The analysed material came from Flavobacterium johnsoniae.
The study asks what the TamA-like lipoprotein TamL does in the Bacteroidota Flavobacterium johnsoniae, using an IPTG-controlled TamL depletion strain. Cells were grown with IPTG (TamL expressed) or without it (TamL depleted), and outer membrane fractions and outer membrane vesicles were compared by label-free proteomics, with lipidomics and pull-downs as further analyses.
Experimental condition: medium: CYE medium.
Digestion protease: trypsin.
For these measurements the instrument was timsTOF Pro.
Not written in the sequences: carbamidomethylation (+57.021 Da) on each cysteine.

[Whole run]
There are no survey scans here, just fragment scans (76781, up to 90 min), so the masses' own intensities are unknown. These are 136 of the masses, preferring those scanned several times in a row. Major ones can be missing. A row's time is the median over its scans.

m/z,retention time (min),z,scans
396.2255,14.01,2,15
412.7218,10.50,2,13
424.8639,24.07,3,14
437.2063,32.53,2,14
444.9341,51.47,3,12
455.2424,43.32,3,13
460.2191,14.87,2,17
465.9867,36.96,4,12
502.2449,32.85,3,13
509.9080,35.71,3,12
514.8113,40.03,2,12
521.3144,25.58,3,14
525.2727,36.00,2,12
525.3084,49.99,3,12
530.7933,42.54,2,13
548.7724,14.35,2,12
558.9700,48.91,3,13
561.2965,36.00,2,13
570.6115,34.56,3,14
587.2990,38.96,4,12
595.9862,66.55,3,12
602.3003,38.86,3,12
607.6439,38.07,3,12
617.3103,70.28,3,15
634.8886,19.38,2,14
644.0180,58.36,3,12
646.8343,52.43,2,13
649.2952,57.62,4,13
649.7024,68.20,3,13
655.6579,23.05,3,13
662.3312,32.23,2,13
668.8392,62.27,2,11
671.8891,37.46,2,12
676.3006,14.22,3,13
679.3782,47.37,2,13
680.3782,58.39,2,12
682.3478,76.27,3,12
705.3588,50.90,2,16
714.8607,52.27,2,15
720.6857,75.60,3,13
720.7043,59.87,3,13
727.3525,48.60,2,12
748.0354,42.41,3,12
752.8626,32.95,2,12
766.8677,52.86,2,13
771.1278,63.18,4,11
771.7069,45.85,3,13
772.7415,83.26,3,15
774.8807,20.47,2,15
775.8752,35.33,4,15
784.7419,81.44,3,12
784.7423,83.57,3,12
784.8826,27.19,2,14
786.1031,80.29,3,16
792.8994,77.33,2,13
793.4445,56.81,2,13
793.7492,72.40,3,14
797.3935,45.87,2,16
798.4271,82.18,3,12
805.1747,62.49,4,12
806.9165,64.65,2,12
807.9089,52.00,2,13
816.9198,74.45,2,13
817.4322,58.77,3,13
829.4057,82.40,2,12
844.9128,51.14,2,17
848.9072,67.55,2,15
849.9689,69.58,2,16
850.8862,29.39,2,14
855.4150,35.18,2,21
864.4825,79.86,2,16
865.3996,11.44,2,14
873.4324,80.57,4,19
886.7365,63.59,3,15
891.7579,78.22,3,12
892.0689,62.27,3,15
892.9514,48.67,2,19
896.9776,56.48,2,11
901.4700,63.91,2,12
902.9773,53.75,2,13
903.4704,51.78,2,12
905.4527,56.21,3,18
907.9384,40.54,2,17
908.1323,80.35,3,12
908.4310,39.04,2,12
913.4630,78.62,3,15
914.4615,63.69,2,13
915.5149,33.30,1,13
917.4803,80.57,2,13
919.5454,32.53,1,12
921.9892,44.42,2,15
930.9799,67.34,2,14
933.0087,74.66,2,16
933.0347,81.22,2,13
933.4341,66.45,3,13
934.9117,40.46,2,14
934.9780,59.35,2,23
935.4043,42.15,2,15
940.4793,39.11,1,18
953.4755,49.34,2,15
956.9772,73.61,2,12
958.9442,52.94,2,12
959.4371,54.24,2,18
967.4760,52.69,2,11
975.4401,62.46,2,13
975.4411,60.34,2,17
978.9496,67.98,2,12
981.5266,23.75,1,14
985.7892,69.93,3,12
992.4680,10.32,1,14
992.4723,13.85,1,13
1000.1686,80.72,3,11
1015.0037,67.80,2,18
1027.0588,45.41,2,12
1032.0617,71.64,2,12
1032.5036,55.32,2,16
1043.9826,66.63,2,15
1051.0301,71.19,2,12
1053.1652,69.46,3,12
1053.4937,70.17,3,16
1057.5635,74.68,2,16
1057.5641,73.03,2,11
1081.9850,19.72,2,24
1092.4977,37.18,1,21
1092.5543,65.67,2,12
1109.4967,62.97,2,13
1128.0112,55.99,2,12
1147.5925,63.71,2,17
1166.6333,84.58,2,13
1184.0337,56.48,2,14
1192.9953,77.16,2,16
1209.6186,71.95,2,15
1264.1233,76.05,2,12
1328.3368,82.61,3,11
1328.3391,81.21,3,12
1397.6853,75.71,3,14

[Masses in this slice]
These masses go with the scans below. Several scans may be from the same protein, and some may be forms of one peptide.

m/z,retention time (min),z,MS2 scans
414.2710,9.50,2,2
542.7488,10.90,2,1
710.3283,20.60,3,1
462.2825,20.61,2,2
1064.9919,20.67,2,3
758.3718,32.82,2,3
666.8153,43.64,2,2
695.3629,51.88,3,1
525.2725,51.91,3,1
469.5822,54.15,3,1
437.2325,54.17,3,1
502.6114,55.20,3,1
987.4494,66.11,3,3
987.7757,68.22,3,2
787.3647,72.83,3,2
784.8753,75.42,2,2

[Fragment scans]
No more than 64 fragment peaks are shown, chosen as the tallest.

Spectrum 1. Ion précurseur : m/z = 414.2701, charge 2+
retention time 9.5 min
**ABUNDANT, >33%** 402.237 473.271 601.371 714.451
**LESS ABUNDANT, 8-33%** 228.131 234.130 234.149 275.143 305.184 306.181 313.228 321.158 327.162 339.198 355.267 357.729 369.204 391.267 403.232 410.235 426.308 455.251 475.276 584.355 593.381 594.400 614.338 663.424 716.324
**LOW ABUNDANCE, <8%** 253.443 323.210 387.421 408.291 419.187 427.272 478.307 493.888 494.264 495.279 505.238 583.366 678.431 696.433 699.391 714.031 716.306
Peptide candidates:
1. ILKAPASK, 0.99
Source protein: Hypothetical lipoprotein (Fjoh_0823, A5FLQ8)
Assigned peaks: 228.131: y5-H2O^2, 234.149: y2, 305.184: y3, 355.267: b3, 357.729: y7^2, 402.237: y4, 408.291: b4-H2O, 426.308: b4, 473.271: y5, 583.366: y6-H2O, 594.400: b6, 601.371: y6, 663.424: b7-H2O, 696.433: y7-H2O, 714.451: y7

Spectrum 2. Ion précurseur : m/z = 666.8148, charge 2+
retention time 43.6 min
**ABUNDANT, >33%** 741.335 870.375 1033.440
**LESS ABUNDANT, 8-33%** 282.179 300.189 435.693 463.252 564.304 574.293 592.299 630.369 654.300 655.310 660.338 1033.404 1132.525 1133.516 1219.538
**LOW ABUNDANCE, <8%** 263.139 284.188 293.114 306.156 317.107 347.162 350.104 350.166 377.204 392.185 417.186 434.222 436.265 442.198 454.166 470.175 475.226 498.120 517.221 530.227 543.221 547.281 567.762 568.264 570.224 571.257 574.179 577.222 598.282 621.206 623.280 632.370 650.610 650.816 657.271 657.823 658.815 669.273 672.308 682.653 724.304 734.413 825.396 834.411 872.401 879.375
Peptide candidates:
1. LSVYESGYQMR, 0.99
Source protein: Hypothetical lipoprotein (Fjoh_0823, A5FLQ8)
Assigned peaks: 263.139: int(VY), 282.179: b3-H2O, 293.114: int(YE), 300.189: b3, 306.156: y2, 417.186: y3-NH3, 434.222: y3, 435.693: y7^2, 463.252: b4, 517.221: y8^2, 564.304: a5, 574.293: b5-H2O, 592.299: b5, 654.300: y5, 724.304: y6-NH3, 741.335: y6, 870.375: y7, 1033.440: y8, 1132.525: y9, 1219.538: y10

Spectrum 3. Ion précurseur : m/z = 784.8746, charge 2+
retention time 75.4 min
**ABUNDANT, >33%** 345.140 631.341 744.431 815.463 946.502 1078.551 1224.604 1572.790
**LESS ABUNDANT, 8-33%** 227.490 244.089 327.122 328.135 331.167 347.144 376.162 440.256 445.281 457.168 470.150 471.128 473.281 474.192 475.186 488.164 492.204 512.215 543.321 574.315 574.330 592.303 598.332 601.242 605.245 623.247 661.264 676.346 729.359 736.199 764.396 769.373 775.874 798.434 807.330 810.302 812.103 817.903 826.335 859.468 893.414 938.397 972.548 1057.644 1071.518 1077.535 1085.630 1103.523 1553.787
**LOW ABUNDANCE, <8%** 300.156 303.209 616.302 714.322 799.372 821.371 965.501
Peptide candidates:
1. DQTFMMAIGELNAK, 0.99
Source protein: 3-methyl-2-oxobutanoate dehydrogenase (2-methylpropanoyl-transferring) (Fjoh_4512, A5FBA2)
Assigned peaks: 244.089: b2, 300.156: int(IGE), 345.140: b3, 445.281: y4, 474.192: b4-H2O, 475.186: b4-NH3, 492.204: b4, 574.315: y5, 605.245: b5-H2O, 623.247: b5, 631.341: y6, 744.431: y7, 775.874: p-H2O^2, 798.434: y8-NH3, 807.330: b7-H2O, 815.463: y8, 938.397: b8, 946.502: y9, 1077.535: y10, 1224.604: y11

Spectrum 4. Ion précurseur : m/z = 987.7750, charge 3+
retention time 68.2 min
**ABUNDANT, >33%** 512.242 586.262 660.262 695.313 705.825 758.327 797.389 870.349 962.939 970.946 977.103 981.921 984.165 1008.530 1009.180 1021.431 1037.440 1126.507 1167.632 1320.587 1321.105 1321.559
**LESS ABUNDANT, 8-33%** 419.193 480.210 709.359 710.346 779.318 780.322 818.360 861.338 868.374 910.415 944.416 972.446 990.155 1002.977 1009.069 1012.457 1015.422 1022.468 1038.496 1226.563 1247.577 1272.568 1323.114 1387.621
Peptide candidates:
1. SSFPSN(+0.98)GTELPQYYYTSQNSTFDQAK, 0.80
Source protein: Hypothetical lipoprotein (Fjoh_0823, A5FLQ8), if the peptide is right
Assigned peaks: 419.193: b4, 480.210: int(YTSQ), 660.262: b7-H2O, 695.313: y12^2, 709.359: y6, 779.318: b8, 910.415: y8, 970.946: y16^2, 1021.431: b10, 1038.496: y9, 1226.563: y11, 1320.587: y23^2

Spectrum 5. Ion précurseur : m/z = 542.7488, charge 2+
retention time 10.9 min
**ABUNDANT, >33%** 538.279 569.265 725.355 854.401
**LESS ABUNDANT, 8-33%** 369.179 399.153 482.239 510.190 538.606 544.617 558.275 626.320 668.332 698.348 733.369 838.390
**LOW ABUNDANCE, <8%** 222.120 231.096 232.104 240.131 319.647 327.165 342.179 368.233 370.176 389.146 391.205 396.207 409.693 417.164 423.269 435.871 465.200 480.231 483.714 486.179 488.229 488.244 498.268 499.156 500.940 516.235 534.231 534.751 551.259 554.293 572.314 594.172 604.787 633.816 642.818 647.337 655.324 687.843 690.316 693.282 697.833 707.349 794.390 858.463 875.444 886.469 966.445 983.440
Peptide candidates:
1. TEEGVSSGYR, 0.99
Source protein: Glutamate--tRNA ligase (gltX, A5FL73)
Assigned peaks: 231.096: b2, 399.153: b4-H2O, 417.164: b4, 482.239: y4, 483.714: y9-NH3^2, 516.235: b5, 534.231: p-NH3^2, 551.259: y5-H2O, 569.265: y5, 668.332: y6, 707.349: y7-H2O, 725.355: y7, 854.401: y8, 983.440: y9

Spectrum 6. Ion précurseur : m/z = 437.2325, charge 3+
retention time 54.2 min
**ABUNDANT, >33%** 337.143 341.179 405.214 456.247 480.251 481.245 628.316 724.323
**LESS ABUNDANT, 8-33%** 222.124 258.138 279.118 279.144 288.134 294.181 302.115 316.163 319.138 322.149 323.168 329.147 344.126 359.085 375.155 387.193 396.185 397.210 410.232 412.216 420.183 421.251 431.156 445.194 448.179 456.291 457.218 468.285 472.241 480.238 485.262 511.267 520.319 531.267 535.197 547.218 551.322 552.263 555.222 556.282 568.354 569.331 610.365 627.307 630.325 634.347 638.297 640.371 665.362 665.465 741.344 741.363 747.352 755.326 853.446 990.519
Peptide candidates:
1. EKTPLNFGEFK, 0.99
Source protein: 3-methyl-2-oxobutanoate dehydrogenase (2-methylpropanoyl-transferring) (Fjoh_4512, A5FBA2)
Assigned peaks: 294.181: y2, 341.179: b3-H2O, 405.214: y3-H2O, 456.247: b4, 480.251: y4, 551.322: b5-H2O, 569.331: b5, 627.307: y5, 665.362: b6-H2O, 724.323: y6-NH3, 741.363: y6

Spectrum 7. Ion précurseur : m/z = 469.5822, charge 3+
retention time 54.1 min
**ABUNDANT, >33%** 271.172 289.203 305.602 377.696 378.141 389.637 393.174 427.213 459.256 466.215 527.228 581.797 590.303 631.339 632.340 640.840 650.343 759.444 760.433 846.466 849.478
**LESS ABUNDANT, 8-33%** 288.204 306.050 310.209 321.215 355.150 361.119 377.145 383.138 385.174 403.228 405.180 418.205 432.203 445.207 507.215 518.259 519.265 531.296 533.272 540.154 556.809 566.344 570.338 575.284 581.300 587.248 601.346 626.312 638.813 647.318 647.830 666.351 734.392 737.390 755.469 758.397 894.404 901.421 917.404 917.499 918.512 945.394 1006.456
Peptide candidates:
1. LNDFASKLDDIR, 0.99
Source protein: Hypothetical lipoprotein (Fjoh_0823, A5FLQ8)
Assigned peaks: 271.172: y2-NH3, 288.204: y2, 377.145: int(NDF), 403.228: y3, 459.256: y8^2, 518.259: y4, 581.300: y10-H2O^2, 581.797: y10-NH3^2, 590.303: y10^2, 631.339: y5, 638.813: y11-NH3^2, 647.318: y11^2, 758.397: b7-H2O, 759.444: y6, 846.466: y7, 917.499: y8

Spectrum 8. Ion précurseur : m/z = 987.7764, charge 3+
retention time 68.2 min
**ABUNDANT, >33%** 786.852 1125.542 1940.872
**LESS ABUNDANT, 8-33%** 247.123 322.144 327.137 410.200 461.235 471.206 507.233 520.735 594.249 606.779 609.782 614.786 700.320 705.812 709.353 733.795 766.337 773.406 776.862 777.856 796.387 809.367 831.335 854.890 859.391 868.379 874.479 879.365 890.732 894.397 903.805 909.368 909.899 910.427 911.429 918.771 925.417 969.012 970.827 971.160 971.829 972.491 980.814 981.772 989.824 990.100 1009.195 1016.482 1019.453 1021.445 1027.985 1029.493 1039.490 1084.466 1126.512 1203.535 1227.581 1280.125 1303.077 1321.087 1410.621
Peptide candidates:
1. SSFPSN(+0.98)GTELPQYYYTSQNSTFDQAK, 0.70
2. SSFPSNGTELPQYYYTSQ(+0.98)NSTFDQAK, 0.05
Source protein: Hypothetical lipoprotein (Fjoh_0823, A5FLQ8), if the peptide is right
Assigned peaks, assuming the first: 322.144: b3, 461.235: y4, 709.353: y6, 776.862: y13^2, 796.387: y7, 910.427: y8, 981.772: p-H2O^3, 1021.445: b10, 1940.872: y16

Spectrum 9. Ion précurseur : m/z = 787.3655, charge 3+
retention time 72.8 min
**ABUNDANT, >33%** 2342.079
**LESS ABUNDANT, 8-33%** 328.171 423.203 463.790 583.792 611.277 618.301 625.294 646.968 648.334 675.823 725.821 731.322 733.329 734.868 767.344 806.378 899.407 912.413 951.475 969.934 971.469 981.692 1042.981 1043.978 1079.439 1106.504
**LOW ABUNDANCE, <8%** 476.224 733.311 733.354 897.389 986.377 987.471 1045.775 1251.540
Peptide candidates:
1. QFFAGLYGHTDLNYDPMSAGR, 0.90
Source protein: 3-methyl-2-oxobutanoate dehydrogenase (2-methylpropanoyl-transferring) (Fjoh_4512, A5FBA2)
Assigned peaks: 423.203: b3, 476.224: b4-H2O, 618.301: y6, 675.823: b12^2, 733.329: y7, 767.344: y14^2, 1042.981: y19^2, 1106.504: y10-NH3

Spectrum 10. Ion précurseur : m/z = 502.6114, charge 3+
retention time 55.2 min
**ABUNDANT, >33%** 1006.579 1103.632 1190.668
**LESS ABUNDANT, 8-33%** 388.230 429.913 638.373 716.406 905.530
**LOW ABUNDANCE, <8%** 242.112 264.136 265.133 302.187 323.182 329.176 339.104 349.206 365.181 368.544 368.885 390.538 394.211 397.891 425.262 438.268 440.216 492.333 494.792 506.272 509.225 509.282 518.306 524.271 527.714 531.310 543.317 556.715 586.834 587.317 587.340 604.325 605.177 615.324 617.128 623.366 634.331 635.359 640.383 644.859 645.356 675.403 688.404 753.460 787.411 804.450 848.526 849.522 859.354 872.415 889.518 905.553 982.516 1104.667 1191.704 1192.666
Peptide candidates:
1. FAPSPTGPLHIGGVR, 0.99
Source protein: Glutamate--tRNA ligase (gltX, A5FL73)
Assigned peaks: 388.230: y4, 429.913: y13^3, 440.216: int(PSPTG), 494.792: y10-H2O^2, 518.306: int(PLHIG), 543.317: y11-H2O^2, 586.834: y12-H2O^2, 587.317: y12-NH3^2, 587.340: y12-H2O^2 M+1, 635.359: y13-H2O^2, 638.373: y6, 905.530: y9, 1006.579: y10, 1103.632: y11, 1190.668: y12

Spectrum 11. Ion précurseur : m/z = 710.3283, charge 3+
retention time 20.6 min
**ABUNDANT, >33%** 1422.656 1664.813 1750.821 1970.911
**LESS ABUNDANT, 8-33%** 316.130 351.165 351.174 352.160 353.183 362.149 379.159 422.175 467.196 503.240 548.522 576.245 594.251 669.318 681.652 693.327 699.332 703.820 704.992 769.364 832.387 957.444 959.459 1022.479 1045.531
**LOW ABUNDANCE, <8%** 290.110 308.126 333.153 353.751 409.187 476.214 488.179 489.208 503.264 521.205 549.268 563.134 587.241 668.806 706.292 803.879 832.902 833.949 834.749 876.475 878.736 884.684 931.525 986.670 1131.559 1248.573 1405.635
Peptide candidates:
1. SAGYSGAISSSNVNKTEGDER, 0.99
Source protein: Hypothetical lipoprotein (Fjoh_0823, A5FLQ8)
Assigned peaks: 308.126: int(GYS), 351.165: a4, 379.159: b4, 409.187: y7-NH3^2, 476.214: y4, 576.245: b7-H2O, 587.241: y5-H2O, 594.251: b7, 703.820: b15-NH3^2, 706.292: y6, 803.879: y15^2, 832.387: y16^2, 957.444: y18^2, 1248.573: y11, 1405.635: y13-NH3, 1422.656: y13, 1750.821: y17, 1970.911: y19

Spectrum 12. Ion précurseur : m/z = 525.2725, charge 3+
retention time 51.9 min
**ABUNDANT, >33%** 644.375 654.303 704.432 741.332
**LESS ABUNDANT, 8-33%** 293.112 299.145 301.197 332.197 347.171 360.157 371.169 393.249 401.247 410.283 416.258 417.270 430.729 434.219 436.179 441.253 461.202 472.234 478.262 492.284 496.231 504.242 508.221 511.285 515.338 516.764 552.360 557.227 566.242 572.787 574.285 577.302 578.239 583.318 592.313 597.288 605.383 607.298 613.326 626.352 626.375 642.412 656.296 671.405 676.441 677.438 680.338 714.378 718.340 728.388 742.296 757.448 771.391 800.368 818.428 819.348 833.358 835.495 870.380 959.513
Against scan 2, the neutral mass is about 241.18 Da heavier. The peaks in common include that scan's y3, y5, y6 and y7. Moved by the same mass: scan 2's b4 to 704.432 (b6 here).
Peptide candidates:
1. LKLSVYESGYQMR, 0.90
Source protein: Hypothetical lipoprotein (Fjoh_0823, A5FLQ8)
Assigned peaks: 299.145: y4^2, 371.169: y6^2, 434.219: y3, 508.221: y8-H2O^2, 597.288: y4, 654.303: y5, 676.441: a6, 704.432: b6, 741.332: y6, 870.380: y7, 959.513: b9-H2O

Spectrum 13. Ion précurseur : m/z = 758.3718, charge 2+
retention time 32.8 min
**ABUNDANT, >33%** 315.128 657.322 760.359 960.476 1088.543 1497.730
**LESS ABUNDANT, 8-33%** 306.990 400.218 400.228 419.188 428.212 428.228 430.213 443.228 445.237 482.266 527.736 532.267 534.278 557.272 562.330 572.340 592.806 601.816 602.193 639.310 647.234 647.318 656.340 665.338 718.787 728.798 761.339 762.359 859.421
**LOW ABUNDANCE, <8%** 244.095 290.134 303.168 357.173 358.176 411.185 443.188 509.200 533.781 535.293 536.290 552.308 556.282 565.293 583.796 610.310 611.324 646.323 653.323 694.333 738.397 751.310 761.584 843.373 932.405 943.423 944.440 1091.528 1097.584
Peptide candidates:
1. ADQIQTVNNIEDR, 0.99
Source protein: Isocitrate lyase (Fjoh_1739, A5FJ46)
Assigned peaks: 315.128: b3, 400.218: a4, 411.185: b4-NH3, 419.188: y3, 428.212: b4, 430.213: y7^2, 443.228: int(QTVN), 532.267: y4, 556.282: b5, 592.806: y10-NH3^2, 639.310: b6-H2O, 646.323: y5, 656.340: y11-H2O^2, 657.322: b6, 665.338: y11^2, 760.359: y6, 859.421: y7, 960.476: y8, 1088.543: y9

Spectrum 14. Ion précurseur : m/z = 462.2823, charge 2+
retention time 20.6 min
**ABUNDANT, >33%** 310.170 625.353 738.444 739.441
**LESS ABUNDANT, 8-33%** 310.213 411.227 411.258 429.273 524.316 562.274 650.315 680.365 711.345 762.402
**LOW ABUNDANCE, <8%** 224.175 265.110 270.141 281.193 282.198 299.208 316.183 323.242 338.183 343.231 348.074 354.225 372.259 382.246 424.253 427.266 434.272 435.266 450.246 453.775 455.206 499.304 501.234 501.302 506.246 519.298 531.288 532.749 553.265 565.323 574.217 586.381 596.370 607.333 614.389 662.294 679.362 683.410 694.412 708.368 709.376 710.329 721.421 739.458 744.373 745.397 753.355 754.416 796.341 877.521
Peptide candidates:
1. GKITITYK, 0.99
Source protein: Hypothetical lipoprotein (Fjoh_0823, A5FLQ8)
Assigned peaks: 281.193: b3-H2O, 299.208: b3, 310.170: y2, 382.246: b4-H2O, 411.227: y3, 429.273: int(ITIT), 453.775: p-NH3^2, 524.316: y4, 596.370: b6-H2O, 607.333: y5-H2O, 614.389: b6, 625.353: y5, 721.421: y6-NH3, 738.444: y6

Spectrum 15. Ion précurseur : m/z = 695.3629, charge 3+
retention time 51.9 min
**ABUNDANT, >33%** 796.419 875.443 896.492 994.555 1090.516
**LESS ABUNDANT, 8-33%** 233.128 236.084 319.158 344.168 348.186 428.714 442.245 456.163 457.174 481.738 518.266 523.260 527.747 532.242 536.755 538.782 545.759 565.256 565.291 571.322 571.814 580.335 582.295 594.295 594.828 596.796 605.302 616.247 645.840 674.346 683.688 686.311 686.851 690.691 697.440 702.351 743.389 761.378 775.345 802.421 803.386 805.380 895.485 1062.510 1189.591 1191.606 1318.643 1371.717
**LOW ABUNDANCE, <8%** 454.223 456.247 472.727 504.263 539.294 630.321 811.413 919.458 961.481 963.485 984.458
Peptide candidates:
1. GVERPYTASEVVTLQGSYK, 0.99
Source protein: Isocitrate lyase (Fjoh_1739, A5FJ46)
Assigned peaks: 348.186: y6^2, 428.714: b8-H2O^2, 442.245: b4, 454.223: y4, 472.727: b9-NH3^2, 536.755: b10-H2O^2, 539.294: b5, 545.759: b10^2, 565.256: y5-NH3, 582.295: y5, 686.851: b13-NH3^2, 702.351: b6, 743.389: b14-NH3^2, 796.419: y7, 895.485: y8, 961.481: b9, 994.555: y9, 1090.516: b10, 1189.591: b11, 1371.717: b13-H2O

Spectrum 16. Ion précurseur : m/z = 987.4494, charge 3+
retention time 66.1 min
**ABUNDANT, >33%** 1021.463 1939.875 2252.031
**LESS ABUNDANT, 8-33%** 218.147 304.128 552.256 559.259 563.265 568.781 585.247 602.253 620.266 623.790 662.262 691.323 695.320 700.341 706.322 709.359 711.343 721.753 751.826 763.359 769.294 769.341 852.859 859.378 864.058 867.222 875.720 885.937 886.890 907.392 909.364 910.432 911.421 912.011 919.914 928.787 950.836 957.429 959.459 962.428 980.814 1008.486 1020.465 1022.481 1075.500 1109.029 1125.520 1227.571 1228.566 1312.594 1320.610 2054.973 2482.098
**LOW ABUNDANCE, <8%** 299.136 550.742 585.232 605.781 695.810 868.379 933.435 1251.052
Peptide candidates:
1. SSFPSNGTELPQYYYTSQNSTFDQAK, 0.90
Source protein: Hypothetical lipoprotein (Fjoh_0823, A5FLQ8)
Assigned peaks: 218.147: y2, 299.136: int(PSN), 304.128: b3-H2O, 563.265: y10^2, 602.253: b6-H2O, 620.266: b6, 695.320: y12^2, 709.359: y6, 907.392: b9, 910.432: y8, 962.428: y16-NH3^2, 1020.465: b10, 1021.463: y9-NH3, 1125.520: y10, 1227.571: b12-H2O, 1228.566: b12-NH3, 2482.098: b22-H2O

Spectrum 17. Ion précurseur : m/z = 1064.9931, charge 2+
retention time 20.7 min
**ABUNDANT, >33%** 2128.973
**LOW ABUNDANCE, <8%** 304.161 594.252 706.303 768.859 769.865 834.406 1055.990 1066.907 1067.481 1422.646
Same neutral mass as scan 11, at another charge and at about the same time. Shared peaks include that scan's b7, y6 and y13.
Peptide candidates:
1. SAGYSGAISSSNVNKTEGDER, 0.90
Source protein: Hypothetical lipoprotein (Fjoh_0823, A5FLQ8)
Assigned peaks: 304.161: y2, 594.252: b7, 706.303: y6, 1055.990: p-H2O^2, 1422.646: y13, 2128.973: p

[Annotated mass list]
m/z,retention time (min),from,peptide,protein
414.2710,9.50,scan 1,ILKAPASK,Hypothetical lipoprotein (A5FLQ8)
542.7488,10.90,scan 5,TEEGVSSGYR,gltX
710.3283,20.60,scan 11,SAGYSGAISSSNVNKTEGDER,Hypothetical lipoprotein (A5FLQ8)
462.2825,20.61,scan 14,GKITITYK,Hypothetical lipoprotein (A5FLQ8)
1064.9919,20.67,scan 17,SAGYSGAISSSNVNKTEGDER,Hypothetical lipoprotein (A5FLQ8)
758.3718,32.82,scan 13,ADQIQTVNNIEDR,Isocitrate lyase (A5FJ46)
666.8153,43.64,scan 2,LSVYESGYQMR,Hypothetical lipoprotein (A5FLQ8)
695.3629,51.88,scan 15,GVERPYTASEVVTLQGSYK,Isocitrate lyase (A5FJ46)
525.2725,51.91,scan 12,LKLSVYESGYQMR,Hypothetical lipoprotein (A5FLQ8)
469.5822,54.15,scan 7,LNDFASKLDDIR,Hypothetical lipoprotein (A5FLQ8)
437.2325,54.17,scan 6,EKTPLNFGEFK,3-methyl-2-oxobutanoate dehydrogenase (2-methylpropanoyl-transferring) (A5FBA2)
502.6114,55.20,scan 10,FAPSPTGPLHIGGVR,gltX
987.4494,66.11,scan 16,SSFPSNGTELPQYYYTSQNSTFDQAK,Hypothetical lipoprotein (A5FLQ8)
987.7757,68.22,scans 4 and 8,SSFPSN(+0.98)GTELPQYYYTSQNSTFDQAK (uncertain),"Hypothetical lipoprotein (A5FLQ8), if the peptide is right"
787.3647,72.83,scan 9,QFFAGLYGHTDLNYDPMSAGR,3-methyl-2-oxobutanoate dehydrogenase (2-methylpropanoyl-transferring) (A5FBA2)
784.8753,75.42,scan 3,DQTFMMAIGELNAK,3-methyl-2-oxobutanoate dehydrogenase (2-methylpropanoyl-transferring) (A5FBA2)

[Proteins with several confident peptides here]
- Scans 1, 2, 7, 11, 12, 14, 16 and 17: 7 peptides of Hypothetical lipoprotein (Fjoh_0823, A5FLQ8). These scans cover residues 139-177, 235-242, 278-285, 325-345 and 360-371 of its 538 residues. Scans 4 and 8 may belong here too.
- Scans 3, 6 and 9: 3 peptides of 3-methyl-2-oxobutanoate dehydrogenase (2-methylpropanoyl-transferring) (Fjoh_4512, A5FBA2). These scans cover residues 77-111 and 645-655 of its 804 residues.
- Scans 5 and 10: 2 peptides of Glutamate--tRNA ligase (gltX, A5FL73). These scans cover residues 9-23 and 280-289 of its 501 residues.
- Scans 13 and 15: 2 peptides of Isocitrate lyase (Fjoh_1739, A5FJ46). These scans cover residues 23-41 and 129-141 of its 426 residues.